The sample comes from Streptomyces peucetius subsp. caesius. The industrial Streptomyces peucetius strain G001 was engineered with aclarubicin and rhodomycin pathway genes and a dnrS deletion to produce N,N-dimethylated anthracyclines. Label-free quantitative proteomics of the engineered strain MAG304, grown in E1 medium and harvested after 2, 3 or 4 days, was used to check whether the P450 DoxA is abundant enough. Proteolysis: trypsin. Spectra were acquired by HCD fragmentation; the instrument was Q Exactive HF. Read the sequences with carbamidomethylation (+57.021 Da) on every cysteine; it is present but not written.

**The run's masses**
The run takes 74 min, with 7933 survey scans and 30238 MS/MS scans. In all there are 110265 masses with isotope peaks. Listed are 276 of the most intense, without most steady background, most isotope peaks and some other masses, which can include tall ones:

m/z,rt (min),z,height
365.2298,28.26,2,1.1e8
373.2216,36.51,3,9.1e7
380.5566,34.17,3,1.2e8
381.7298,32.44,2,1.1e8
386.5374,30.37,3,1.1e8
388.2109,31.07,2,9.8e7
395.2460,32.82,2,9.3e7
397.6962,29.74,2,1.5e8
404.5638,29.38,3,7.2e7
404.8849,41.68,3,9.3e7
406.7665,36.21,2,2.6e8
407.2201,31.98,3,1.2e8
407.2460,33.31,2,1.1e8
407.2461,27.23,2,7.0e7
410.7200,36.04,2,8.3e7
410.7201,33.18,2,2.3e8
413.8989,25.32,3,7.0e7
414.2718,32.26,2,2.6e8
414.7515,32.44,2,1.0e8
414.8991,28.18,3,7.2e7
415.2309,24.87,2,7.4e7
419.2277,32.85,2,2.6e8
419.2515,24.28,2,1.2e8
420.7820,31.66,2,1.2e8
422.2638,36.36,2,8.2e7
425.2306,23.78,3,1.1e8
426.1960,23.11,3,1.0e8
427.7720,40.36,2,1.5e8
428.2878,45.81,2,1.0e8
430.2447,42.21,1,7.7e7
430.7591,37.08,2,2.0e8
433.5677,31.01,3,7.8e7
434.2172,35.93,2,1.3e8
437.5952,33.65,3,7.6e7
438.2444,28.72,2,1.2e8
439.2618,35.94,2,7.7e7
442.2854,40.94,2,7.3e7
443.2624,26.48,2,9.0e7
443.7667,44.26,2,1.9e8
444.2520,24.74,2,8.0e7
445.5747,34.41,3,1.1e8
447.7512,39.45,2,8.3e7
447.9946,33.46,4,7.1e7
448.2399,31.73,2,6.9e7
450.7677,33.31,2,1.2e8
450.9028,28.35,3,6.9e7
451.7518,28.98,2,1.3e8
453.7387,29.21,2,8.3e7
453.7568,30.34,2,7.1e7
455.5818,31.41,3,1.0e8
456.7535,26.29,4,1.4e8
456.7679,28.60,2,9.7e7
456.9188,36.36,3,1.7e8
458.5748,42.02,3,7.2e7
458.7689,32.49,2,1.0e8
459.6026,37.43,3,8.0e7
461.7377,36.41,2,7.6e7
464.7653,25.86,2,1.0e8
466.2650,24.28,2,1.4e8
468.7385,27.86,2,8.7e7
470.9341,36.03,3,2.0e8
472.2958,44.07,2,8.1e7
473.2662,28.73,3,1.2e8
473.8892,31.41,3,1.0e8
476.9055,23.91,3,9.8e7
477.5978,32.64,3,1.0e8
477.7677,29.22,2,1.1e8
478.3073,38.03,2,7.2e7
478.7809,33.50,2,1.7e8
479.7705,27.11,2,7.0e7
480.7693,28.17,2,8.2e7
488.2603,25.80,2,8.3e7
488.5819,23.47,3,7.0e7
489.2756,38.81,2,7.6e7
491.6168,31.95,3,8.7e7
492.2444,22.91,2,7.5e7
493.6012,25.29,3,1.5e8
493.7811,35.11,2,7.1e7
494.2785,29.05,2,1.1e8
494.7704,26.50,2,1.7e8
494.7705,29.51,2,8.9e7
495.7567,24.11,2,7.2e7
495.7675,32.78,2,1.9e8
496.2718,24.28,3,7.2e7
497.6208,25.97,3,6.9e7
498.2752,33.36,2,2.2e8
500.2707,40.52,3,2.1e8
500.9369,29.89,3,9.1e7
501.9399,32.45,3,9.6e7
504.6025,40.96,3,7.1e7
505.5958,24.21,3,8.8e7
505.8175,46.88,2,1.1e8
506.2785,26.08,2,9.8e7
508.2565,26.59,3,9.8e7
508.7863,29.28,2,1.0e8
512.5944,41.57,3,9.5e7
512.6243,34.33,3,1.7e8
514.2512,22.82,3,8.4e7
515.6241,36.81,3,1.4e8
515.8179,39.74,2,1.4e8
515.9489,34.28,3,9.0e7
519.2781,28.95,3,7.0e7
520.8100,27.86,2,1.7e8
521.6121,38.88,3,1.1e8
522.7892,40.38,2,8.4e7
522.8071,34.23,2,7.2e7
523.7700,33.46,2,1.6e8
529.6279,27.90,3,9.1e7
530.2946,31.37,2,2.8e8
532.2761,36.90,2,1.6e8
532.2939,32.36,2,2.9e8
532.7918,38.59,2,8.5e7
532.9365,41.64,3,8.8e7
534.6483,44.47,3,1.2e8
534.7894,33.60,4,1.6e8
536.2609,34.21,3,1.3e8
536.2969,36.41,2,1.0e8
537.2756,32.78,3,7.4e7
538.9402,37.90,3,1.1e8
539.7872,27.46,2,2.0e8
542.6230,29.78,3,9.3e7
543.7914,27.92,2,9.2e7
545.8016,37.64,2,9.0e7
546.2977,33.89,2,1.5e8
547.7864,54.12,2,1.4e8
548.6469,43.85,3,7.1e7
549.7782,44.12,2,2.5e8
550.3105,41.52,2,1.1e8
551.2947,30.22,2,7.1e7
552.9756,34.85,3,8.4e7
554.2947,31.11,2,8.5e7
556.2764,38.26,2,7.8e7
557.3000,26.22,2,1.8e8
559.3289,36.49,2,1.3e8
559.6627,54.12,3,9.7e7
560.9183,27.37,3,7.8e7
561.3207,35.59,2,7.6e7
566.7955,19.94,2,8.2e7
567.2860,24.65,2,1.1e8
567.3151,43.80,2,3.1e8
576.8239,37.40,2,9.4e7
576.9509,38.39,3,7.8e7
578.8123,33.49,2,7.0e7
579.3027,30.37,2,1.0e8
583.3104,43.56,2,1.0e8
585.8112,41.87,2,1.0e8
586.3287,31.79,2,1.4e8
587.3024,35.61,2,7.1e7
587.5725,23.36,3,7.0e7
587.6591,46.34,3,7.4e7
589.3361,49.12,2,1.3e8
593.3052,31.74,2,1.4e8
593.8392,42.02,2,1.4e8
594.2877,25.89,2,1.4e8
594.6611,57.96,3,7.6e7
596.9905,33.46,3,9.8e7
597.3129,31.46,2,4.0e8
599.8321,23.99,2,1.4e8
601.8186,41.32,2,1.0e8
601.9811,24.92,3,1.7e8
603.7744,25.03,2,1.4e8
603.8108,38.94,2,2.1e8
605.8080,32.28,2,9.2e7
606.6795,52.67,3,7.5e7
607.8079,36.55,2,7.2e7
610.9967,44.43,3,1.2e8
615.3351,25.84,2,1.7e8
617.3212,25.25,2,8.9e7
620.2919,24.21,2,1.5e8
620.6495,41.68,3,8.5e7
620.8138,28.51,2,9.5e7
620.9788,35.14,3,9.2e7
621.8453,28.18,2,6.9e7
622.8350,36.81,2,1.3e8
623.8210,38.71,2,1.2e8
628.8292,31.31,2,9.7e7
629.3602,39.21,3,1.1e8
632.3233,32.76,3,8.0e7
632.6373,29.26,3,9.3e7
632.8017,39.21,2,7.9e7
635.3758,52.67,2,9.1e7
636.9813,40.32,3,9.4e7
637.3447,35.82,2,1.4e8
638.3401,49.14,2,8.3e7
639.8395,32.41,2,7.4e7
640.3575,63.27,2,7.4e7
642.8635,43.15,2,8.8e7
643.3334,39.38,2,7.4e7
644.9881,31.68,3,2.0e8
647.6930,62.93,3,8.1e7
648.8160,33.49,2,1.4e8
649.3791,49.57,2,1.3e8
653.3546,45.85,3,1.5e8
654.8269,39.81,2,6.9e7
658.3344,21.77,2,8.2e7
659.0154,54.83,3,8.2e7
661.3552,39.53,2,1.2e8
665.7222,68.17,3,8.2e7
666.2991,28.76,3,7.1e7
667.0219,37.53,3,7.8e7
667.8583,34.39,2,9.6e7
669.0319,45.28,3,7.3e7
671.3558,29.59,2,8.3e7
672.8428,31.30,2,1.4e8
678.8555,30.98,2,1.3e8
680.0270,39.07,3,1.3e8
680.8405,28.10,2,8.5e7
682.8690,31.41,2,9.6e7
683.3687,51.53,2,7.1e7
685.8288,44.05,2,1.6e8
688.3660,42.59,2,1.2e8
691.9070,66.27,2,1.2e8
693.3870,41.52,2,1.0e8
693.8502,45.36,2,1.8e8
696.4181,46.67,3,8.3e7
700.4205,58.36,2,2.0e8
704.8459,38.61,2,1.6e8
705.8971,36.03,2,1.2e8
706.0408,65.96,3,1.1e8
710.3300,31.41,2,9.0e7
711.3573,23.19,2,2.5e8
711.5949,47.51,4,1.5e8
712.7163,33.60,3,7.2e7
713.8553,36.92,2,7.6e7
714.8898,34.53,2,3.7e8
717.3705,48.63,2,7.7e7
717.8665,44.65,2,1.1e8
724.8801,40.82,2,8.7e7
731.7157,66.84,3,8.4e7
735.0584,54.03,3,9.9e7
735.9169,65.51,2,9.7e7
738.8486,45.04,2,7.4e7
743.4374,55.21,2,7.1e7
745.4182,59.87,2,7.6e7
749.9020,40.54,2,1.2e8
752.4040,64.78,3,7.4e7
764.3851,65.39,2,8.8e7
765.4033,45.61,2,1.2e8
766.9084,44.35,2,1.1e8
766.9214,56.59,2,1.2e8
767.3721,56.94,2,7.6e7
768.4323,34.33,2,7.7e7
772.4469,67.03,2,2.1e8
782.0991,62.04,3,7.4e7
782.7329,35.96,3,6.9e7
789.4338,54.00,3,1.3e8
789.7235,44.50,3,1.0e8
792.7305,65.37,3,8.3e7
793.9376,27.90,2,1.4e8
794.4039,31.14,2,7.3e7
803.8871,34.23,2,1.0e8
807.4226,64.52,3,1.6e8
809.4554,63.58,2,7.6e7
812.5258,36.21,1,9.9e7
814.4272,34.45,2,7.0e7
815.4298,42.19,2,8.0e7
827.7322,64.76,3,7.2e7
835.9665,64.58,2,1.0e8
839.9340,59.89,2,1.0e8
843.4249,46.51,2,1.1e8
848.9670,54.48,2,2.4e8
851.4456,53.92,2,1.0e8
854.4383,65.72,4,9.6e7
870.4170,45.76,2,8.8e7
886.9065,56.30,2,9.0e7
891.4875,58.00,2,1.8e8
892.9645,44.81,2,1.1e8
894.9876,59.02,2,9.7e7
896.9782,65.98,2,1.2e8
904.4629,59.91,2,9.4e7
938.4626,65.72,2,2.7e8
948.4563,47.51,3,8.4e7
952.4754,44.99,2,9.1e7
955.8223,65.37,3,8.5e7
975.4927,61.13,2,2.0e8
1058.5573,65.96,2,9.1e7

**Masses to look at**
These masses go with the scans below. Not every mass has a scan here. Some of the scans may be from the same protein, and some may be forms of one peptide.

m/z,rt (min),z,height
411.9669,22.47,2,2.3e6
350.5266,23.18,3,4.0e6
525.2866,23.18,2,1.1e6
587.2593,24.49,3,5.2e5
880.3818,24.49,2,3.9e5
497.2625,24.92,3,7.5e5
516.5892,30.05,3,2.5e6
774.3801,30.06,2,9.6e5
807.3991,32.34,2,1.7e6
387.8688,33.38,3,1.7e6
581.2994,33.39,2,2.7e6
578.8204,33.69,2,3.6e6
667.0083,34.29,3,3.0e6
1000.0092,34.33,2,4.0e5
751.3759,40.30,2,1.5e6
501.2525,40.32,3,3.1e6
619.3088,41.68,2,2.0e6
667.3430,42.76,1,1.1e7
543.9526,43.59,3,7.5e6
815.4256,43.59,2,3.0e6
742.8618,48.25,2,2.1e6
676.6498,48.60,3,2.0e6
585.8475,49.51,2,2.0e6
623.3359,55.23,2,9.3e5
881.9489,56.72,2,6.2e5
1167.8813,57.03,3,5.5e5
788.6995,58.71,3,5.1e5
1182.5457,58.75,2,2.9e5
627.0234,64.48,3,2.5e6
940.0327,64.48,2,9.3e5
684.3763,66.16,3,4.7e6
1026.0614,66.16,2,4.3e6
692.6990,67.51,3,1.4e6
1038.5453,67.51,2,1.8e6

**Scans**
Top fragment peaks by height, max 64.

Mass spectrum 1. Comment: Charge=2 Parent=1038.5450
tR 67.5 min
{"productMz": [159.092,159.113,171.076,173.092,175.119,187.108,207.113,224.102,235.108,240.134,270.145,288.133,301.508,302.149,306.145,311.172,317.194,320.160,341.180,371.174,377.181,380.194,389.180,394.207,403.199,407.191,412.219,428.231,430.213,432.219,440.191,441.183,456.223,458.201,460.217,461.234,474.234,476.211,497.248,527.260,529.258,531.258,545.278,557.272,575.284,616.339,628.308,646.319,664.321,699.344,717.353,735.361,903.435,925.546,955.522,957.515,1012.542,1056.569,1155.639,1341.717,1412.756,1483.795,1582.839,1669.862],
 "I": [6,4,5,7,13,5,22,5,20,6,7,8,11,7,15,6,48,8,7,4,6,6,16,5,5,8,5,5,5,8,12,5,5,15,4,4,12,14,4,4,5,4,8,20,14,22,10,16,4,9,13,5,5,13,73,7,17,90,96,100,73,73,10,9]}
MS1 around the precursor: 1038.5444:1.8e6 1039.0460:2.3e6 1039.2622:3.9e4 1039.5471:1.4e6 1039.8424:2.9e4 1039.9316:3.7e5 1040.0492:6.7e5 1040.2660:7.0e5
Peptide call: SFATSVAAWVTPLEALDAAR
Match confidence: 99%
Other contenders: nothing close
Source protein: fumarylacetoacetase (fahA, A0ABY6I9W1)
Peak identities: 175.119 (y1 +R); 317.194 (y3 +AA); 432.219 (y4 +D); 616.339 (y6 +AL); 955.522 (y9 +PLE); 1056.569 (y10 +T); 1155.639 (y11 +V); 1341.717 (y12 +W); 1412.756 (y13 +A); 1483.795 (y14 +A); 1582.839 (y15 +V); 235.108 (b2 +SF); 306.145 (b3 +A); 407.191 (b4 +T); 664.321 (b7 +SVA); 735.361 (b8 +A); 288.133 (b3-H2O); 389.180 (b4-H2O); 476.211 (b5-H2O); 575.284 (b6-H2O); 646.319 (b7-H2O); 717.353 (b8-H2O); 903.435 (b9-H2O); 207.113 (a2); 159.113 (internal SV-CO); 173.092 (internal AT); 187.108 (internal SV); 302.149 (internal FAT-H2O); 320.160 (internal FAT); 428.231 (internal VAAW); 159.092 (immonium W)

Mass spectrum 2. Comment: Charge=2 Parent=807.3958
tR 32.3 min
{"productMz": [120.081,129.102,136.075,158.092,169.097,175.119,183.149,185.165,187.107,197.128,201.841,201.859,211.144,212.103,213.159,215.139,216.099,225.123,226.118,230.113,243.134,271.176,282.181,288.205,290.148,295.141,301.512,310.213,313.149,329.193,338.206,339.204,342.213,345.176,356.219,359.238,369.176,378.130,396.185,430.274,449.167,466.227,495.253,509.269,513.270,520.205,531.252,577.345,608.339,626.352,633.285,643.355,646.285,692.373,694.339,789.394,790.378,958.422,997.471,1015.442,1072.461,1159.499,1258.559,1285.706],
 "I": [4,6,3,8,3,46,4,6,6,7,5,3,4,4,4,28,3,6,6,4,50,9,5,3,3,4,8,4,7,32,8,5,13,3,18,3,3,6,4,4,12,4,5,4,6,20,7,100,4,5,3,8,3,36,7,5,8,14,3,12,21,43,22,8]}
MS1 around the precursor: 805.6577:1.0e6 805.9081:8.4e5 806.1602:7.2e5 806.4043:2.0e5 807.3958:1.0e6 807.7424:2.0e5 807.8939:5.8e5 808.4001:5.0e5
Peptide call: ELIVSGGPNTDSDGPR
Match confidence: 99%
Other contenders: nothing close
Peak identities: 175.119 (y1 +R); 329.193 (y3 +GP); 531.252 (y5 +SD); 646.285 (y6 +D); 958.422 (y9 +PNT); 1015.442 (y10 +G); 1072.461 (y11 +G); 1159.499 (y12 +S); 1258.559 (y13 +V); 243.134 (b2 +EL); 356.219 (b3 +I); 158.092 (y1-NH3); 225.123 (b2-H2O); 338.206 (b3-H2O); 215.139 (a2); 169.097 (internal VS-H2O); 185.165 (internal IV-CO); 187.107 (internal VS); 212.103 (internal PN); 213.159 (internal IV); 216.099 (internal NT); 295.141 (internal PNT-H2O); 313.149 (internal PNT)

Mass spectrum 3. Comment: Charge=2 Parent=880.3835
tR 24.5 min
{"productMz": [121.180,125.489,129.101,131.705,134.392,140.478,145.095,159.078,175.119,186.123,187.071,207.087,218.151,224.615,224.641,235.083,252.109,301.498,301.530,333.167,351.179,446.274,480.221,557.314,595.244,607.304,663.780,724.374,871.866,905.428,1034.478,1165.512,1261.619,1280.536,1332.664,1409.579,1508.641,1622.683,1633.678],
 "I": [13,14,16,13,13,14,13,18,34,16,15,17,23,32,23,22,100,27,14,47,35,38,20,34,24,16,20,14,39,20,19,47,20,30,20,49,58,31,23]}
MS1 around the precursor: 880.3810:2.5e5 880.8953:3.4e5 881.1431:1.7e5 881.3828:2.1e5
Peptide call: HNVEDMEESQDVATR
Match confidence: 99%
Other contenders: nothing close
Peak identities: 175.119 (y1 +R); 446.274 (y4 +VAT); 905.428 (y8); 1034.478 (y9 +E); 1165.512 (y10 +M); 1280.536 (y11 +D); 1409.579 (y12 +E); 1508.641 (y13 +V); 1622.683 (y14 +N); 252.109 (b2 +HN); 351.179 (b3 +V); 480.221 (b4 +E); 595.244 (b5 +D); 235.083 (b2-NH3); 333.167 (b3-H2O); 871.866 (precursor-NH3^2)

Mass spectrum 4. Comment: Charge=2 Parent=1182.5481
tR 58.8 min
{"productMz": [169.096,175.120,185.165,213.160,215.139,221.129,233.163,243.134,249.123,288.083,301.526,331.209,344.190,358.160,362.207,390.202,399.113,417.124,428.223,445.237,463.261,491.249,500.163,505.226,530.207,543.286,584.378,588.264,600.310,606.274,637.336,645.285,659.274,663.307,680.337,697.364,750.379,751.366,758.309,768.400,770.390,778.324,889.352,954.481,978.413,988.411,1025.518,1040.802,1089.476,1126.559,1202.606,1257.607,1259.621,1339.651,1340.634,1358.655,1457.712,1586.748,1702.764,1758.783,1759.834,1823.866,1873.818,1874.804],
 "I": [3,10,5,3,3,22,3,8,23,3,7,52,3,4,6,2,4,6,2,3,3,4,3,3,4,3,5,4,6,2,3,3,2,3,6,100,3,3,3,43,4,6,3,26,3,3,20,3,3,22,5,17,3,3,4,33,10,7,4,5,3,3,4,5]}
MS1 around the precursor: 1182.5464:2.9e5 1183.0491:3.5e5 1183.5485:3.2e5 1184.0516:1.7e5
Peptide call: TFLEDGDEVTMTAWAPGPDGVR
Match confidence: 99%
Other contenders: nothing close
Source protein: fumarylacetoacetase (fahA, A0ABY6I9W1)
Peak identities: 175.120 (y1 +R); 331.209 (y3 +GV); 543.286 (y5 +PD); 600.310 (y6 +G); 697.364 (y7 +P); 768.400 (y8 +A); 954.481 (y9 +W); 1025.518 (y10 +A); 1126.559 (y11 +T); 1257.607 (y12 +M); 1358.655 (y13 +T); 1457.712 (y14 +V); 1586.748 (y15 +E); 1873.818 (y18 +DGD); 249.123 (b2 +TF); 362.207 (b3 +L); 491.249 (b4 +E); 606.274 (b5 +D); 663.307 (b6 +G); 778.324 (b7 +D); 428.223 (y4-H2O); 680.337 (y7-NH3); 750.379 (y8-H2O); 751.366 (y8-NH3); 1340.634 (y13-H2O); 588.264 (b5-H2O); 645.285 (b6-H2O); 889.352 (b8-H2O); 1089.476 (b10-H2O); 221.129 (a2); 169.096 (internal AP); 215.139 (internal LE-CO); 243.134 (internal LE); 288.083 (internal DGD); 358.160 (internal LED); 390.202 (internal FLE); 417.124 (internal EDGD); 505.226 (internal FLED)

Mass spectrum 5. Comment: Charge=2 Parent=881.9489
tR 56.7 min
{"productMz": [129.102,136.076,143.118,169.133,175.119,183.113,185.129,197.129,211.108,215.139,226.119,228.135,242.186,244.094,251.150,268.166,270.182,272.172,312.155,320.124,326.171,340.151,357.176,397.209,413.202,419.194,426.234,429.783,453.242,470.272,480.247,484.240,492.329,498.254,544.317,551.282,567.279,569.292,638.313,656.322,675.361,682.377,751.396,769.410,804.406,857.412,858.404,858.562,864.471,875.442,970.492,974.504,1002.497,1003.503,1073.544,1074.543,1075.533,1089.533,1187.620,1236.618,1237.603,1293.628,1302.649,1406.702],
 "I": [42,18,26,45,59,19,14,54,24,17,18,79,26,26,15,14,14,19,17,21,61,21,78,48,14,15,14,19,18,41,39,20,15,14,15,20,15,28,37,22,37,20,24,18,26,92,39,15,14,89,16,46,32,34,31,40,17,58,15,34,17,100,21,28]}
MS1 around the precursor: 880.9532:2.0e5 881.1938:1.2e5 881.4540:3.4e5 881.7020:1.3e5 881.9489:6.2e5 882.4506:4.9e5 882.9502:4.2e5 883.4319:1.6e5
Peptide call: LNELGFDVAEMQIQR
Match confidence: 99%
Other contenders: nothing close
Peak identities: 175.119 (y1 +R); 544.317 (y4 +QIQ); 675.361 (y5 +M); 804.406 (y6 +E); 875.442 (y7 +A); 974.504 (y8 +V); 1089.533 (y9 +D); 1236.618 (y10 +F); 1293.628 (y11 +G); 1406.702 (y12 +L); 228.135 (b2 +LN); 357.176 (b3 +E); 858.404 (y7-NH3); 638.313 (y11-H2O^2); 211.108 (b2-NH3); 340.151 (b3-NH3); 453.242 (b4-NH3); 320.124 (internal GFD); 419.194 (internal GFDV)

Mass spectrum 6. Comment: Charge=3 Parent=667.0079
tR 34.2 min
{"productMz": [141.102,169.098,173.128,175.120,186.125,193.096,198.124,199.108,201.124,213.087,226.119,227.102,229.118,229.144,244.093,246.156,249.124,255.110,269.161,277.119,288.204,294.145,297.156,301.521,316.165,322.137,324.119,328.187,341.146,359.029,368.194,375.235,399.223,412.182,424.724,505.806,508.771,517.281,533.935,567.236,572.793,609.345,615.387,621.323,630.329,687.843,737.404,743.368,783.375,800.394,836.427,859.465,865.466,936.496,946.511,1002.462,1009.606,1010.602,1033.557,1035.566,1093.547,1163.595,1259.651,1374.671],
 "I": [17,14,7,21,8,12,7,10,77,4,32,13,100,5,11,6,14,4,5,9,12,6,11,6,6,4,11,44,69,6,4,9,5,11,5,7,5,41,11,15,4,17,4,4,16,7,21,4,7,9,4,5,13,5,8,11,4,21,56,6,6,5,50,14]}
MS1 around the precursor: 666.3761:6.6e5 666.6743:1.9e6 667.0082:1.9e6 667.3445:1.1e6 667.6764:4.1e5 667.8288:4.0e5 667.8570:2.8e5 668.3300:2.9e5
Peptide call: DLVAPQDPEPAQAGPHSLR selected as M+1
Match confidence: 99%
Other contenders: nothing close
Peak identities: 175.120 (y1 +R); 288.204 (y2 +L); 375.235 (y3 +S); 609.345 (y5 +PH); 737.404 (y7 +AG); 865.466 (y8 +Q); 936.496 (y9 +A); 1033.557 (y10 +P); 517.281 (y10^2); 1259.651 (y12 +PE); 630.329 (y12^2); 1374.671 (y13 +D); 687.843 (y13^2); 800.394 (y15^2 +PQ); 229.118 (b2 +DL); 328.187 (b3 +V); 399.223 (b4 +A); 836.427 (b8); 424.724 (y8-NH3^2); 508.771 (y10-NH3^2); 572.793 (y11-H2O^2); 621.323 (y12-H2O^2); 743.368 (y14-NH3^2); 201.124 (a2); 141.102 (internal AP-CO); 169.098 (internal AP); 198.124 (internal PQ-CO); 199.108 (internal PE-CO); 213.087 (internal DP); 226.119 (internal PQ); 227.102 (internal PE); 244.093 (internal QD); 297.156 (internal APQ); 341.146 (internal PQD); 368.194 (internal PAQA); 412.182 (internal APQD)

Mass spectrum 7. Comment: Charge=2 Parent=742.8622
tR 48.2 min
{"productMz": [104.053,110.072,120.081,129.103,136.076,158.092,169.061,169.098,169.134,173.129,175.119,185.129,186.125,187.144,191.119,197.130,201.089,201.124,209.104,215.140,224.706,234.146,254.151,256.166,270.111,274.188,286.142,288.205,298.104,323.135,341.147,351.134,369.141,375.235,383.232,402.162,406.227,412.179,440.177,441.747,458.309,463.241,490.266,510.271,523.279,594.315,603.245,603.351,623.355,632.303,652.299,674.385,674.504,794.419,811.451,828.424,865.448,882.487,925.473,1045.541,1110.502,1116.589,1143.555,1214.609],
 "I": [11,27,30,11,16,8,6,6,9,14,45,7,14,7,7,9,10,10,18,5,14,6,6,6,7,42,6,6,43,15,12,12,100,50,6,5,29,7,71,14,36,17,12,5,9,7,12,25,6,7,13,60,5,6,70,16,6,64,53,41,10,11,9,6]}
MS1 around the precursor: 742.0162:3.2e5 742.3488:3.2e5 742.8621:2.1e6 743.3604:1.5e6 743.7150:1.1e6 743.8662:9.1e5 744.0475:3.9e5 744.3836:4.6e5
Peptide call: [-17.0265]-QGEAAYAHALDSLR
Match confidence: 99%
Other contenders: nothing close
Source protein: 1-acyl-sn-glycerol-3-phosphate acyltransferase (OGH68_04245, A0ABY6I4E0)
Peak identities: 175.119 (y1 +R); 288.205 (y2 +L); 375.235 (y3 +S); 490.266 (y4 +D); 603.351 (y5 +L); 674.385 (y6 +A); 811.451 (y7 +H); 406.227 (y7^2); 882.487 (y8 +A); 441.747 (y8^2); 1045.541 (y9 +Y); 523.279 (y9^2); 1116.589 (y10 +A); 594.315 (y11^2 +A); 169.061 (b2 +[-17.0265]-QG); 298.104 (b3 +E); 369.141 (b4 +A); 440.177 (b5 +A); 603.245 (b6 +Y); 1110.502 (b11); 158.092 (y1-NH3); 794.419 (y7-NH3); 865.448 (y8-NH3); 351.134 (b4-H2O); 270.111 (a3); 341.147 (a4); 173.129 (internal SL-CO); 185.129 (internal AL); 201.089 (internal EA); 201.124 (internal SL); 209.104 (internal AH); 110.072 (immonium H); 136.076 (immonium Y)

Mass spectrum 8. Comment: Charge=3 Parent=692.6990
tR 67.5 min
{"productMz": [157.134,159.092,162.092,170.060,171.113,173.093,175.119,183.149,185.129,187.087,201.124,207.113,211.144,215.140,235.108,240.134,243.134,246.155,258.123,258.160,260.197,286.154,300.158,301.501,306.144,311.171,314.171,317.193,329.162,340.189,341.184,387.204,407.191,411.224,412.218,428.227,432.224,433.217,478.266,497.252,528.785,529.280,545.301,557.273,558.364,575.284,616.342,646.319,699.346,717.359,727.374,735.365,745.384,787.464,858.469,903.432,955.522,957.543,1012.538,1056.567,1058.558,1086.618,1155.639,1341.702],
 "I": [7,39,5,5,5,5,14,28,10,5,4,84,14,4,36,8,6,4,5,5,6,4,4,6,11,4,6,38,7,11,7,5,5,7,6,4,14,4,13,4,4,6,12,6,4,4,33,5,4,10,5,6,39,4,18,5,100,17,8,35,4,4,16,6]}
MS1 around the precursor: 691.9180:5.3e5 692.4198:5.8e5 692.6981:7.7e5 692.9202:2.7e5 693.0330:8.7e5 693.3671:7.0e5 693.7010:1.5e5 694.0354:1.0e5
Same neutral mass as scan 1, in a different charge state and at about the same time. The peaks in common include scan 1's y1, y3, y4, y6, y9, y10, y11 and y12.
Peptide call: SFATSVAAWVTPLEALDAAR
Match confidence: 99%
Other contenders: nothing close
Source protein: fumarylacetoacetase (fahA, A0ABY6I9W1)
Peak identities: 175.119 (y1 +R); 246.155 (y2 +A); 317.193 (y3 +A); 432.224 (y4 +D); 545.301 (y5 +L); 616.342 (y6 +A); 745.384 (y7 +E); 858.469 (y8 +L); 955.522 (y9 +P); 478.266 (y9^2); 1056.567 (y10 +T); 528.785 (y10^2); 1155.639 (y11 +V); 1341.702 (y12 +W); 235.108 (b2 +SF); 306.144 (b3 +A); 407.191 (b4 +T); 735.365 (b8); 300.158 (y6-NH3^2); 727.374 (y7-H2O); 575.284 (b6-H2O); 646.319 (b7-H2O); 717.359 (b8-H2O); 903.432 (b9-H2O); 207.113 (a2); 157.134 (internal AL-CO); 171.113 (internal VA); 173.093 (internal AT); 183.149 (internal PL-CO); 185.129 (internal AL); 201.124 (internal VT); 211.144 (internal PL); 215.140 (internal LE-CO); 243.134 (internal LE); 258.123 (internal AW); 258.160 (internal WV-CO); 286.154 (internal WV); 314.171 (internal LEA); 329.162 (internal AAW); 340.189 (internal PLE); 387.204 (internal WVT); 411.224 (internal PLEA); 428.227 (internal VAAW); 159.092 (immonium W)

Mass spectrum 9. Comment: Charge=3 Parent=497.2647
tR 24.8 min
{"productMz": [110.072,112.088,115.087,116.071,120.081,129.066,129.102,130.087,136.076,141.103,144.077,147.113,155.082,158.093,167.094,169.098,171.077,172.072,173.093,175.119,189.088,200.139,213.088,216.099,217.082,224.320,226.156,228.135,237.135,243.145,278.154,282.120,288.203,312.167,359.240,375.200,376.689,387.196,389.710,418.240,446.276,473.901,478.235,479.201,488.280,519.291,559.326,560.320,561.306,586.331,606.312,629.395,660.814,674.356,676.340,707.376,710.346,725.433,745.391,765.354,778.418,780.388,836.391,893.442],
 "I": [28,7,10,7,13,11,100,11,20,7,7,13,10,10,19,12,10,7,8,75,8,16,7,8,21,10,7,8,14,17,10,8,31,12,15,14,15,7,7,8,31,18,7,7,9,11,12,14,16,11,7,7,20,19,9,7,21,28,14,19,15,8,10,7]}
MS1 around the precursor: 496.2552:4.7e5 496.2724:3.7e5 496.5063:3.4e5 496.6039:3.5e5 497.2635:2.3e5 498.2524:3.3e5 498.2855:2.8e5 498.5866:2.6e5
Peptide call: VHKPDPAADALAER
Match confidence: 99%
Other contenders: nothing close
Peak identities: 175.119 (y1 +R); 375.200 (y3 +AE); 488.280 (y4 +L); 559.326 (y5 +A); 237.135 (b2 +VH); 674.356 (b6); 745.391 (b7 +A); 158.093 (y1-NH3); 110.072 (immonium H); 112.088 (immonium R-NH3)

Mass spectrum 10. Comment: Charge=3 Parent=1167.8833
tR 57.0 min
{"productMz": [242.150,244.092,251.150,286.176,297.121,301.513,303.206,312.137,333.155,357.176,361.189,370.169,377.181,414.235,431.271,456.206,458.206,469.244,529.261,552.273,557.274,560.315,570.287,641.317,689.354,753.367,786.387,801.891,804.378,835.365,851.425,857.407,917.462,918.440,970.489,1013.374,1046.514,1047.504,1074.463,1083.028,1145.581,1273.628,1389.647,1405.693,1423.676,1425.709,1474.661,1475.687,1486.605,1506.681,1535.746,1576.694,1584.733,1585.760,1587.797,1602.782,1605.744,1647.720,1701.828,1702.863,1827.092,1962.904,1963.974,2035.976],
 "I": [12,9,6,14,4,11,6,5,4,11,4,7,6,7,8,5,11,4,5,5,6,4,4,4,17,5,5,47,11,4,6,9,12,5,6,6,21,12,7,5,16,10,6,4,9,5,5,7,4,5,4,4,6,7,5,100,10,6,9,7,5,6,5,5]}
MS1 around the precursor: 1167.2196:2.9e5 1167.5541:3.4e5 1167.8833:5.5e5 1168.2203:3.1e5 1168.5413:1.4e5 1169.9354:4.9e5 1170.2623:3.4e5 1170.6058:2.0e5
Peptide call: TALQDSGIDYDSAEANFVPTMQVELDEEGARK selected as M+2
Match confidence: 90%
Other contenders: nothing close
Peak identities: 431.271 (y4); 560.315 (y5 +E); 689.354 (y6 +E); 804.378 (y7 +D); 917.462 (y8 +L); 1046.514 (y9 +E); 1145.581 (y10 +V); 1273.628 (y11 +Q); 753.367 (y13^2 +TM); 1602.782 (y14 +P); 801.891 (y14^2); 1701.828 (y15 +V); 851.425 (y15^2); 286.176 (b3 +TAL); 414.235 (b4 +Q); 529.261 (b5 +D); 786.387 (b8 +SGI); 1585.760 (y14-NH3); 242.150 (internal LQ); 244.092 (internal QD); 333.155 (internal ANF); 357.176 (internal LQD); 361.189 (internal NFV); 458.206 (internal PTMQ); 557.274 (internal PTMQV)

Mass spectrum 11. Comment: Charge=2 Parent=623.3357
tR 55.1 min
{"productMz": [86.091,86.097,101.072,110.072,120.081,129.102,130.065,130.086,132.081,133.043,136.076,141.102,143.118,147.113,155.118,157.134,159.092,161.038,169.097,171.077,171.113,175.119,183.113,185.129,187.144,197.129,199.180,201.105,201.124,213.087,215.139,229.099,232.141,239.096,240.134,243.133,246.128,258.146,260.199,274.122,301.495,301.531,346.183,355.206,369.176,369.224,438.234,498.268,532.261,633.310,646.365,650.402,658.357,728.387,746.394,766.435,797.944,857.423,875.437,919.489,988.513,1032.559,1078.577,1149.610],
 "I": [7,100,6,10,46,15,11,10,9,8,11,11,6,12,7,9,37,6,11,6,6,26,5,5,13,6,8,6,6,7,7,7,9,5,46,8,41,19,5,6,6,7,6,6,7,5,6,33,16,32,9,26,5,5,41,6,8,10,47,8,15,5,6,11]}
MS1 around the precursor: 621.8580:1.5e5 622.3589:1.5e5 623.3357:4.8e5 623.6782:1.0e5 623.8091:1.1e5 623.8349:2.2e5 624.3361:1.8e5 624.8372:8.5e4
Peptide call: GSLLELTWNGR
Match confidence: 99%
Other contenders: nothing close
Source protein: fumarylacetoacetase (fahA, A0ABY6I9W1)
Peak identities: 175.119 (y1 +R); 232.141 (y2 +G); 346.183 (y3 +N); 532.261 (y4 +W); 633.310 (y5 +T); 746.394 (y6 +L); 875.437 (y7 +E); 988.513 (y8 +L); 258.146 (b3 +GSL); 728.387 (y6-H2O); 857.423 (y7-H2O); 240.134 (b3-H2O); 183.113 (internal SL-H2O); 187.144 (internal LT-CO); 197.129 (internal LT-H2O); 201.124 (internal SL); 215.139 (internal LT); 243.133 (internal LE); 86.097 (immonium L/I); 159.092 (immonium W)

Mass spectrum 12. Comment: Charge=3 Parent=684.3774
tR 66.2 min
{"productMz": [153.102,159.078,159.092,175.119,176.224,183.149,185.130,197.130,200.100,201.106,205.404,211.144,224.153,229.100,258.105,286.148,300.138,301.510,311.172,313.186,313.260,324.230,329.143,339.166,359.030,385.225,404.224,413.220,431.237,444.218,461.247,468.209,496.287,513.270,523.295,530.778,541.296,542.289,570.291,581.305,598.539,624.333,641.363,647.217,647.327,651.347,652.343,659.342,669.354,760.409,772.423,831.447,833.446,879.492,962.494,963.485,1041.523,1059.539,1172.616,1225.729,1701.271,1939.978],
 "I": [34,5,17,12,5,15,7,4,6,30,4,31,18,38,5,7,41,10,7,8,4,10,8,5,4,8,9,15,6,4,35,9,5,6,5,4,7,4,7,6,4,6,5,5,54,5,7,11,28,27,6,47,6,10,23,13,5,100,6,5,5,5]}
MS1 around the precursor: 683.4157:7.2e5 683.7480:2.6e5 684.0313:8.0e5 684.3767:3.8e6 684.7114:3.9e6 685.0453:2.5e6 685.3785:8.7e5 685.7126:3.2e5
Peptide call: LAQEAGVPLIPMALWGTQR
Match confidence: 99%
Other contenders: nothing close
Source protein: 1-acyl-sn-glycerol-3-phosphate acyltransferase (OGH68_04245, A0ABY6I4E0)
Peak identities: 175.119 (y1 +R); 404.224 (y3 +TQ); 461.247 (y4 +G); 647.327 (y5 +W); 760.409 (y6 +L); 831.447 (y7 +A); 962.494 (y8 +M); 1059.539 (y9 +P); 1172.616 (y10 +I); 185.130 (b2 +LA); 313.186 (b3 +Q); 513.270 (b5 +EA); 570.291 (b6 +G); 669.354 (b7 +V); 879.492 (b9 +PL); 286.148 (y2-NH3); 444.218 (y4-NH3); 1041.523 (y9-H2O); 651.347 (b7-H2O); 542.289 (a6); 641.363 (a7); 159.078 (internal GT); 183.149 (internal PL-CO); 197.130 (internal VP); 201.106 (internal PM-CO); 211.144 (internal PL); 229.100 (internal PM); 300.138 (internal PMA); 324.230 (internal PLI); 329.143 (internal AQE); 413.220 (internal IPMA); 159.092 (immonium W)

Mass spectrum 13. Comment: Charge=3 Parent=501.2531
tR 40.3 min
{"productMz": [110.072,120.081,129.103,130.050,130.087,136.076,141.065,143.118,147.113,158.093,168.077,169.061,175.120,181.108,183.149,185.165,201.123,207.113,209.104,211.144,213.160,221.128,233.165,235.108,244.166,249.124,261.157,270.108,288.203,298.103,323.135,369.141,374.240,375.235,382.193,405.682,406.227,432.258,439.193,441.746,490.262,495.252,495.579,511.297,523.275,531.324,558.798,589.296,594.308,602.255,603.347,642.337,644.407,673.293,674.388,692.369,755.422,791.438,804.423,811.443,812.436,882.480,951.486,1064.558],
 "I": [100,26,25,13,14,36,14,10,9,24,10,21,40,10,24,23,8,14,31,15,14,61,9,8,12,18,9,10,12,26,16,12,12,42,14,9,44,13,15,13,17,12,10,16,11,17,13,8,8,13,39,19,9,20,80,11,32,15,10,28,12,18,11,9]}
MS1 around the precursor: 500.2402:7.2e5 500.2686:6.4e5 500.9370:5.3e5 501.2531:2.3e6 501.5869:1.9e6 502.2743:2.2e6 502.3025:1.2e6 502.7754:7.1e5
Against scan 7, the neutral mass is about 17.03 Da heavier. Shared peaks include that scan's y5, y6, y7, y7^2, y8, y8^2, y9^2 and y11^2.
Peptide call: QGEAAYAHALDSLR
Match confidence: 99%
Other contenders: nothing close
Source protein: 1-acyl-sn-glycerol-3-phosphate acyltransferase (OGH68_04245, A0ABY6I4E0)
Peak identities: 175.120 (y1 +R); 288.203 (y2 +L); 375.235 (y3 +S); 490.262 (y4 +D); 603.347 (y5 +L); 674.388 (y6 +A); 811.443 (y7 +H); 406.227 (y7^2); 882.480 (y8 +A); 441.746 (y8^2); 523.275 (y9^2 +Y); 558.798 (y10^2 +A); 594.308 (y11^2 +A); 168.077 (b2-H2O); 169.061 (b2-NH3); 298.103 (b3-NH3); 369.141 (b4-NH3); 439.193 (b5-H2O); 602.255 (b6-H2O); 673.293 (b7-H2O); 405.682 (b8-H2O^2); 158.093 (a2); 495.252 (precursor-H2O^3); 495.579 (precursor-NH3^3); 181.108 (internal AH-CO); 201.123 (internal SL); 207.113 (internal AY-CO); 209.104 (internal AH); 235.108 (internal AY); 110.072 (immonium H); 136.076 (immonium Y)

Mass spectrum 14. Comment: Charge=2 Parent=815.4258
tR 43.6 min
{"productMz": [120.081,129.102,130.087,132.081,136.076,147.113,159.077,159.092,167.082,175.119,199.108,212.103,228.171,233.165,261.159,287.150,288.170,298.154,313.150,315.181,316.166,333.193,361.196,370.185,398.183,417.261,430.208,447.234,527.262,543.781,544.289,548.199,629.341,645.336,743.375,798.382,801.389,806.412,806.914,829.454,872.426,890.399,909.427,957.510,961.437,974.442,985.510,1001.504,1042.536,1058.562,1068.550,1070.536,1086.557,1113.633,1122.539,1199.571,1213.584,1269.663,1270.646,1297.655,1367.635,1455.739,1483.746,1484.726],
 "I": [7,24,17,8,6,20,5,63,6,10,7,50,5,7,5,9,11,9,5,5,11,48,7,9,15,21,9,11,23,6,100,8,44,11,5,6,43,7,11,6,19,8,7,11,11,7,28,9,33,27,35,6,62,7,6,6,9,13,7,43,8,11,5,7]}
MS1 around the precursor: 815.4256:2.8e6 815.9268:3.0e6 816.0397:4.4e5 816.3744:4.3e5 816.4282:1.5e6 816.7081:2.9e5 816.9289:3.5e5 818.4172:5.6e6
Peptide call: IFRPDGDALTPNWK
Match confidence: 99%
Other contenders: nothing close
Source protein: fumarylacetoacetase (fahA, A0ABY6I9W1)
Peak identities: 147.113 (y1 +K); 333.193 (y2 +W); 447.234 (y3 +N); 544.289 (y4 +P); 645.336 (y5 +T); 829.454 (y7 +AL); 1001.504 (y9 +GD); 1213.584 (y11 +PD); 261.159 (b2 +IF); 417.261 (b3 +R); 629.341 (b5 +PD); 801.389 (b7 +GD); 872.426 (b8 +A); 985.510 (b9 +L); 1086.557 (b10 +T); 543.781 (b10^2); 1297.655 (b12 +PN); 1483.746 (b13 +W); 129.102 (y1-H2O); 130.087 (y1-NH3); 315.181 (y2-H2O); 316.166 (y2-NH3); 430.208 (y3-NH3); 527.262 (y4-NH3); 1068.550 (b10-H2O); 233.165 (a2); 957.510 (a9); 1058.562 (a10); 1269.663 (a12); 1455.739 (a13); 806.412 (precursor-H2O^2); 806.914 (precursor-NH3^2); 199.108 (internal TP); 212.103 (internal PN); 313.150 (internal TPN); 398.183 (internal PNW); 120.081 (immonium F); 159.092 (immonium W)

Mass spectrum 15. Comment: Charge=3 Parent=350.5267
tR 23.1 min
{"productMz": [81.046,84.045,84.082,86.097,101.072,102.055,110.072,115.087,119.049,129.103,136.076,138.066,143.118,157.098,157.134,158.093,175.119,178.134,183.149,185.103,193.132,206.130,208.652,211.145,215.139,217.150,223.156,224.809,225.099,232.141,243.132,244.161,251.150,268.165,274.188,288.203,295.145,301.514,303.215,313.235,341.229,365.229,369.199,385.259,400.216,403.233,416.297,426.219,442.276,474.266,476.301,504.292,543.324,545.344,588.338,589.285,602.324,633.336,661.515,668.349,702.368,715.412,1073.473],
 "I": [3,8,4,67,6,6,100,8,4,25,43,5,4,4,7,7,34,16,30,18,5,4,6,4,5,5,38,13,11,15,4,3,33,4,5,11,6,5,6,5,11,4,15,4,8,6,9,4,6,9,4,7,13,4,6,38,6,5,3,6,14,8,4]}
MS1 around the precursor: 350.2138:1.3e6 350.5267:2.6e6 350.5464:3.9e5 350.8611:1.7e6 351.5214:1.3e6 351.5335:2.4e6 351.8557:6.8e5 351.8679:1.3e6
Peptide call: HLPIGYHGR
Match confidence: 99%
Other contenders: nothing close
Source protein: fumarylacetoacetase (fahA, A0ABY6I9W1)
Peak identities: 175.119 (y1 +R); 232.141 (y2 +G); 369.199 (y3 +H); 185.103 (y3^2); 589.285 (y5 +GY); 295.145 (y5^2); 702.368 (y6 +I); 400.216 (y7^2 +P); 251.150 (b2 +HL); 158.093 (y1-NH3); 223.156 (a2); 183.149 (internal LP-CO); 211.145 (internal LP); 268.165 (internal PIG); 86.097 (immonium L/I); 110.072 (immonium H); 136.076 (immonium Y)

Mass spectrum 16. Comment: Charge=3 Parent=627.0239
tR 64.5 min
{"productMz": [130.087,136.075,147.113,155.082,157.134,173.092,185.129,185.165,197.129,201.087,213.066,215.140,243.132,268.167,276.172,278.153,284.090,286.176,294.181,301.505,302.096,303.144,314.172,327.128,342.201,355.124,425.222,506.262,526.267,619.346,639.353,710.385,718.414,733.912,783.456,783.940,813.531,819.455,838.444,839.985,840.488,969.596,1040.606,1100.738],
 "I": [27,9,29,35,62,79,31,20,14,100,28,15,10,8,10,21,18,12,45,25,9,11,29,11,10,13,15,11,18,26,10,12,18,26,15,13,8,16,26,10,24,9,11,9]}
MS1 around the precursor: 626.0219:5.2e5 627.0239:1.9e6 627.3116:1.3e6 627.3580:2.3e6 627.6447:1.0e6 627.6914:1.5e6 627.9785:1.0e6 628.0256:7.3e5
Peptide call: AELVYRPVIGAALTMFK
Match confidence: 99%
Other contenders: nothing close
Source protein: 1-acyl-sn-glycerol-3-phosphate acyltransferase (OGH68_04245, A0ABY6I4E0)
Peak identities: 147.113 (y1 +K); 294.181 (y2 +F); 425.222 (y3 +M); 526.267 (y4 +T); 639.353 (y5 +L); 710.385 (y6 +A); 838.444 (y8 +GA); 733.912 (y13^2); 783.456 (y14^2 +V); 839.985 (y15^2 +L); 201.087 (b2 +AE); 314.172 (b3 +L); 130.087 (y1-NH3); 276.172 (y2-H2O); 173.092 (a2); 286.176 (a3); 157.134 (internal AL-CO); 185.129 (internal AL); 197.129 (internal PV); 215.140 (internal LT); 243.132 (internal EL); 342.201 (internal ELV); 136.075 (immonium Y)

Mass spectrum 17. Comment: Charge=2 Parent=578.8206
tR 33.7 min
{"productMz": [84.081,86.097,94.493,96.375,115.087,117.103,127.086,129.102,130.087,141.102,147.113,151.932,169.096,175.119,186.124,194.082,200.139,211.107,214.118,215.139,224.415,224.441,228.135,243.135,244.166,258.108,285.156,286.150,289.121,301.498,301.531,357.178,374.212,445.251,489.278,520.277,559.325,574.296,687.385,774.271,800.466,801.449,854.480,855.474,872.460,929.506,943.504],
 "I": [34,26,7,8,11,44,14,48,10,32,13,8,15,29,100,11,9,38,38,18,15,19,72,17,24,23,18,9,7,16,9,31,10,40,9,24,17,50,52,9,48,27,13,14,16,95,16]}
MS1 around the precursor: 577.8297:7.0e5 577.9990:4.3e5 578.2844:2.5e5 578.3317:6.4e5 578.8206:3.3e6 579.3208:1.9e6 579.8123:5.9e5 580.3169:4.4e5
Peptide call: VQELLEAAQR
Match confidence: 99%
Other contenders: nothing close
Source protein: 1-acyl-sn-glycerol-3-phosphate acyltransferase (OGH68_04245, A0ABY6I4E0)
Peak identities: 175.119 (y1 +R); 374.212 (y3 +AQ); 445.251 (y4 +A); 574.296 (y5 +E); 687.385 (y6 +L); 800.466 (y7 +L); 929.506 (y8 +E); 228.135 (b2 +VQ); 357.178 (b3 +E); 286.150 (y2-NH3); 520.277 (y9-H2O^2); 211.107 (b2-NH3); 200.139 (a2); 215.139 (internal EL-CO); 243.135 (internal EL); 258.108 (internal QE); 86.097 (immonium L/I)

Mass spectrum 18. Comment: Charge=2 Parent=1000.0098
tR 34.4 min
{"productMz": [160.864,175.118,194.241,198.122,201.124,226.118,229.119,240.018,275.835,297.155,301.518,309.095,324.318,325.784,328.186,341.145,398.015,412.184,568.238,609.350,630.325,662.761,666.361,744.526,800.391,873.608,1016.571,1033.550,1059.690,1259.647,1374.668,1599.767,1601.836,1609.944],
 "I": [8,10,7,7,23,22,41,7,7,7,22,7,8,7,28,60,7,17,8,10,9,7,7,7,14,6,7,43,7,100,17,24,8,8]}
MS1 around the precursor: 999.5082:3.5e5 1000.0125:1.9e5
Peptide call: DLVAPQDPEPAQAGPHSLR selected as M+1
Match confidence: 99%
Other contenders: nothing close
Peak identities: 175.118 (y1 +R); 609.350 (y5); 666.361 (y6 +G); 1033.550 (y10); 1259.647 (y12 +PE); 630.325 (y12^2); 1374.668 (y13 +D); 1599.767 (y15 +PQ); 800.391 (y15^2); 229.119 (b2 +DL); 328.186 (b3 +V); 201.124 (a2); 198.122 (internal PQ-CO); 226.118 (internal PQ); 297.155 (internal APQ); 341.145 (internal PQD); 412.184 (internal APQD)

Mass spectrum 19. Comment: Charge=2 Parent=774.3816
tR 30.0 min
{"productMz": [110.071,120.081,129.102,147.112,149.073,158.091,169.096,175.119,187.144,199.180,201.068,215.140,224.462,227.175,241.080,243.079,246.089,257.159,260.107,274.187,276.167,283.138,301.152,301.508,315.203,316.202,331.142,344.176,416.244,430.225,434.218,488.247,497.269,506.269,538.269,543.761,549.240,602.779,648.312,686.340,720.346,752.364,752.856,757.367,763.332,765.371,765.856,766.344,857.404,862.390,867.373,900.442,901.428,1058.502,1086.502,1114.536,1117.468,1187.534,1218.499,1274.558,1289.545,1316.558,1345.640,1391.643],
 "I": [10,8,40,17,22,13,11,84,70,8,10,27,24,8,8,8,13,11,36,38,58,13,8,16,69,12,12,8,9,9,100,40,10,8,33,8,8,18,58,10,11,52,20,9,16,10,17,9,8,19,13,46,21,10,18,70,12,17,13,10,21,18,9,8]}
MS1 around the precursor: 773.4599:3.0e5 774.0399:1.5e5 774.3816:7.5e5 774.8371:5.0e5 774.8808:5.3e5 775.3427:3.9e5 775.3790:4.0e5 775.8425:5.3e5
Peptide call: TLEEGRVDVDCVR
Match confidence: 99%
Other contenders: nothing close
Source protein: Aldehyde dehydrogenase family protein (OGH68_22445, A0ABY6IAE3)
Peak identities: 175.119 (y1 +R); 274.187 (y2 +V); 434.218 (y3 +C); 549.240 (y4 +D); 648.312 (y5 +V); 763.332 (y6 +D); 538.269 (y9^2 +GRV); 602.779 (y10^2 +E); 215.140 (b2 +TL); 344.176 (b3 +E); 686.340 (b6 +EGR); 900.442 (b8 +VD); 1114.536 (b10 +VD); 1274.558 (b11 +C); 158.091 (y1-NH3); 257.159 (y2-NH3); 1058.502 (y9-NH3); 1187.534 (y10-NH3); 187.144 (a2); 765.371 (precursor-H2O^2); 765.856 (precursor-NH3^2); 260.107 (internal CV)

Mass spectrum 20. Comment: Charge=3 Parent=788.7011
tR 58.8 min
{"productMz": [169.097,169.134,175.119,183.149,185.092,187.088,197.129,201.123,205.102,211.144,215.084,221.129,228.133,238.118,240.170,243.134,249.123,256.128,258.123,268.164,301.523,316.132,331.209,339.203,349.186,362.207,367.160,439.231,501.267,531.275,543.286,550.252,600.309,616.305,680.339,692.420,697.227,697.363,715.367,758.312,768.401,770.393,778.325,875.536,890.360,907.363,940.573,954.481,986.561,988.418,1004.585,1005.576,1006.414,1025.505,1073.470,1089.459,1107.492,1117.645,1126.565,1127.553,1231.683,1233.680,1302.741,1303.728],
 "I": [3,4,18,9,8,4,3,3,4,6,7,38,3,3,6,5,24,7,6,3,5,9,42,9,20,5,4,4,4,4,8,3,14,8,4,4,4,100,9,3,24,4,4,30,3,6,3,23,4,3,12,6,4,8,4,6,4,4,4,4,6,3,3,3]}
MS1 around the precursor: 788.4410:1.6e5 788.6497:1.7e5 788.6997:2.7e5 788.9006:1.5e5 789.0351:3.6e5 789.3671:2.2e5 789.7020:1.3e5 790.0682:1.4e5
The same neutral mass as scan 4, in a different charge state and at about the same time. Recurring here: that scan's y1, y3, y5, y6, y7, y8, y9 and y11.
Peptide call: TFLEDGDEVTMTAWAPGPDGVR
Match confidence: 99%
Other contenders: nothing close
Source protein: fumarylacetoacetase (fahA, A0ABY6I9W1)
Peak identities: 175.119 (y1 +R); 331.209 (y3 +GV); 543.286 (y5 +PD); 600.309 (y6 +G); 697.363 (y7 +P); 349.186 (y7^2); 768.401 (y8 +A); 954.481 (y9 +W); 1126.565 (y11 +TA); 249.123 (b2 +TF); 362.207 (b3 +L); 778.325 (b7); 907.363 (b8 +E); 1107.492 (b10 +VT); 680.339 (y7-NH3); 988.418 (b9-H2O); 221.129 (a2); 169.097 (internal AP); 201.123 (internal VT); 243.134 (internal LE); 258.123 (internal AW); 367.160 (internal PGPD)
Apparently also in the isolation window: TTAANLEPLLLTYR, charge 2, m/z 788.44; its peaks: 439.231 (y3); 875.536 (y7); 1004.585 (y8); 1302.741 (y11)

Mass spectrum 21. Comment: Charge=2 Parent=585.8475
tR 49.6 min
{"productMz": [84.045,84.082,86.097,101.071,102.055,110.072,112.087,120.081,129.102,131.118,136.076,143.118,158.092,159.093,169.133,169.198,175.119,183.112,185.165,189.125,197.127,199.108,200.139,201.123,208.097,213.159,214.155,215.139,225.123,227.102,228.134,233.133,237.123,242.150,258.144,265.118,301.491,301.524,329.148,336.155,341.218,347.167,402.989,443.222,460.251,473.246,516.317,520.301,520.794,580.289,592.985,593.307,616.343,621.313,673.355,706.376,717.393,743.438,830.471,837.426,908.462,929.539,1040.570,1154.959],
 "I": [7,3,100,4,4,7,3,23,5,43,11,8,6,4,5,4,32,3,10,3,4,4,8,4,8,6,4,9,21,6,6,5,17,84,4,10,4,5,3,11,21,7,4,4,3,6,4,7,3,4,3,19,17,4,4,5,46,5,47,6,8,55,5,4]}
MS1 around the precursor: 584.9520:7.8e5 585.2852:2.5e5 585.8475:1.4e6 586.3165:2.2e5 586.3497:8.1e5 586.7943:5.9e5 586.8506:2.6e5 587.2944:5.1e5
Peptide call: LQVLTGVLGDR
Match confidence: 99%
Other contenders: nothing close
Peak identities: 175.119 (y1 +R); 347.167 (y3 +GD); 460.251 (y4 +L); 616.343 (y6 +GV); 717.393 (y7 +T); 830.471 (y8 +L); 929.539 (y9 +V); 242.150 (b2 +LQ); 341.218 (b3 +V); 158.092 (y1-NH3); 443.222 (y4-NH3); 1040.570 (y10-NH3); 520.301 (y10-H2O^2); 520.794 (y10-NH3^2); 225.123 (b2-NH3); 214.155 (a2); 185.165 (internal VL-CO); 197.127 (internal LT-H2O); 200.139 (internal QV-CO); 213.159 (internal VL); 215.139 (internal LT); 228.134 (internal QV); 258.144 (internal TGV); 84.045 (immonium Q-NH3); 86.097 (immonium L/I); 101.071 (immonium Q); 112.087 (immonium R-NH3)
Apparently also in the isolation window: TYAMLPFSSR, charge 2, m/z 586.79; its peaks: 265.118 (b2); 336.155 (b3); 593.307 (y5); 837.426 (y7); 908.462 (y8)

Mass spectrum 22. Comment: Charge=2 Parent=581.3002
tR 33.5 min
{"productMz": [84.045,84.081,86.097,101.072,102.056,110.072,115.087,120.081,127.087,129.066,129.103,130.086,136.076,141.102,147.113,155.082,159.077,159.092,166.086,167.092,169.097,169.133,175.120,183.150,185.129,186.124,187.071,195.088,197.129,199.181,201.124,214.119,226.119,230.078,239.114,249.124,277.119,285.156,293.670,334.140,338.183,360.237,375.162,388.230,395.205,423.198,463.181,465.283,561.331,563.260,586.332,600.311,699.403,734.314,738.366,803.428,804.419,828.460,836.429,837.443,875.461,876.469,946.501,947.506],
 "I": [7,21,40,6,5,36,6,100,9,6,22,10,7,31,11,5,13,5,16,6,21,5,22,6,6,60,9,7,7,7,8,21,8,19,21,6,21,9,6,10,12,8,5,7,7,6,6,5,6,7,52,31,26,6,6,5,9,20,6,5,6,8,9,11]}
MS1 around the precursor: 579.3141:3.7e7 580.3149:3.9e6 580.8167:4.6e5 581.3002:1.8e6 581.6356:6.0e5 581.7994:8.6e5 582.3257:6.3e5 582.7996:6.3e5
Peptide call: DAFELPEGKR
Match confidence: 99%
Other contenders: nothing close
Source protein: fumarylacetoacetase (fahA, A0ABY6I9W1)
Peak identities: 175.120 (y1 +R); 360.237 (y3 +GK); 586.332 (y5 +PE); 293.670 (y5^2); 828.460 (y7 +EL); 187.071 (b2 +DA); 334.140 (b3 +F); 463.181 (b4 +E); 285.156 (y5-NH3^2); 159.077 (a2); 84.045 (immonium E-H2O); 84.081 (immonium K-NH3); 86.097 (immonium L/I); 102.056 (immonium E); 120.081 (immonium F)

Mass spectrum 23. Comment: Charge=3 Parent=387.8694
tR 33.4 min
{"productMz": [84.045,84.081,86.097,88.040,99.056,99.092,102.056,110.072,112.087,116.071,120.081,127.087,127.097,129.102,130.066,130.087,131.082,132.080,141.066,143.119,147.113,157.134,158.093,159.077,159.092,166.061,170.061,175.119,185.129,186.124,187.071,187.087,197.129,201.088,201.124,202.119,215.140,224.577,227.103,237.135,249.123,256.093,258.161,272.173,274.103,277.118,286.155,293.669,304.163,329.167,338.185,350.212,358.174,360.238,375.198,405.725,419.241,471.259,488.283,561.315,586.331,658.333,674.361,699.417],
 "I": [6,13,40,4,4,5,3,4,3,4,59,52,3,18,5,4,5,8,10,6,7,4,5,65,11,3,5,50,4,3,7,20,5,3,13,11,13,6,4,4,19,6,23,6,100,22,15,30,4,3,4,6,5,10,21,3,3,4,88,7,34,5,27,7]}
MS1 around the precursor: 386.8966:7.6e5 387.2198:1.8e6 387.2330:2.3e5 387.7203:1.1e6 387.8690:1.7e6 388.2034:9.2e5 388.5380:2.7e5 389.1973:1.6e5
Same neutral mass as scan 22, in a different charge state and at about the same time. Shared peaks include that scan's b2, y1, y3, y5 and y5^2.
Peptide call: DAFELPEGKR
Match confidence: 95%
Other contenders: nothing close
Source protein: fumarylacetoacetase (fahA, A0ABY6I9W1)
Peak identities: 175.119 (y1 +R); 360.238 (y3 +GK); 586.331 (y5 +PE); 293.669 (y5^2); 699.417 (y6 +L); 350.212 (y6^2); 187.071 (b2 +DA); 158.093 (y1-NH3); 405.725 (y7-H2O^2); 88.040 (a1); 159.077 (a2); 84.045 (immonium E-H2O); 84.081 (immonium K-NH3); 86.097 (immonium L/I); 102.056 (immonium E); 112.087 (immonium R-NH3); 120.081 (immonium F)

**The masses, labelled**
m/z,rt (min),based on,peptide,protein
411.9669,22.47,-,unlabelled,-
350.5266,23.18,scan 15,HLPIGYHGR,fahA
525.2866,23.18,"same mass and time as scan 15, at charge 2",HLPIGYHGR,fahA
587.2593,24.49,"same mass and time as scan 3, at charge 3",HNVEDMEESQDVATR,-
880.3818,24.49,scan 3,HNVEDMEESQDVATR,-
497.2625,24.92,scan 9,VHKPDPAADALAER,-
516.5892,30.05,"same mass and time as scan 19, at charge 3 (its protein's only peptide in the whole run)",TLEEGRVDVDCVR,Aldehyde dehydrogenase family protein (A0ABY6IAE3) (rests on one peptide)
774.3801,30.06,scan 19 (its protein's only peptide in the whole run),TLEEGRVDVDCVR,Aldehyde dehydrogenase family protein (A0ABY6IAE3) (rests on one peptide)
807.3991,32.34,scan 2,ELIVSGGPNTDSDGPR,-
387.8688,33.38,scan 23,DAFELPEGKR,fahA
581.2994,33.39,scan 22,DAFELPEGKR,fahA
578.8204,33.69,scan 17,VQELLEAAQR,1-acyl-sn-glycerol-3-phosphate acyltransferase (A0ABY6I4E0)
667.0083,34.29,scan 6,DLVAPQDPEPAQAGPHSLR selected as M+1,-
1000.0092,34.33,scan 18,DLVAPQDPEPAQAGPHSLR selected as M+1,-
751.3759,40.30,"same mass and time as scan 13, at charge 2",QGEAAYAHALDSLR,1-acyl-sn-glycerol-3-phosphate acyltransferase (A0ABY6I4E0)
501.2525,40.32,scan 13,QGEAAYAHALDSLR,1-acyl-sn-glycerol-3-phosphate acyltransferase (A0ABY6I4E0)
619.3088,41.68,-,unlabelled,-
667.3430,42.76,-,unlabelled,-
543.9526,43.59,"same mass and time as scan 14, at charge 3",IFRPDGDALTPNWK,fahA
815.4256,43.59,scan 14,IFRPDGDALTPNWK,fahA
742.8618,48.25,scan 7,[-17.0265]-QGEAAYAHALDSLR,1-acyl-sn-glycerol-3-phosphate acyltransferase (A0ABY6I4E0)
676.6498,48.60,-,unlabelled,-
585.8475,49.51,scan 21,LQVLTGVLGDR,-
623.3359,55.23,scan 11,GSLLELTWNGR,fahA
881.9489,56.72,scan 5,LNELGFDVAEMQIQR,-
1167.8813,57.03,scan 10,TALQDSGIDYDSAEANFVPTMQVELDEEGARK selected as M+2,-
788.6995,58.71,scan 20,TFLEDGDEVTMTAWAPGPDGVR,fahA
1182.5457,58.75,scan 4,TFLEDGDEVTMTAWAPGPDGVR,fahA
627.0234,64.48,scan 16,AELVYRPVIGAALTMFK,1-acyl-sn-glycerol-3-phosphate acyltransferase (A0ABY6I4E0)
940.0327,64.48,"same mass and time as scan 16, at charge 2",AELVYRPVIGAALTMFK,1-acyl-sn-glycerol-3-phosphate acyltransferase (A0ABY6I4E0)
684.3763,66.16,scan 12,LAQEAGVPLIPMALWGTQR,1-acyl-sn-glycerol-3-phosphate acyltransferase (A0ABY6I4E0)
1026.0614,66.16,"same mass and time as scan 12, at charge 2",LAQEAGVPLIPMALWGTQR,1-acyl-sn-glycerol-3-phosphate acyltransferase (A0ABY6I4E0)
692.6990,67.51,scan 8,SFATSVAAWVTPLEALDAAR,fahA
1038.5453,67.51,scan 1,SFATSVAAWVTPLEALDAAR,fahA

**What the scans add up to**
- Scans 1, 4, 8, 11, 14, 15, 20, 22 and 23: 6 peptides of fumarylacetoacetase (fahA, A0ABY6I9W1). These scans cover residues 135-157, 249-268 and 352-394 of its 408 residues.
- Scans 7, 12, 13, 16 and 17: 4 peptides of 1-acyl-sn-glycerol-3-phosphate acyltransferase (OGH68_04245, A0ABY6I4E0). These scans cover residues 2-18, 94-107, 136-154 and 198-207 of its 240 residues.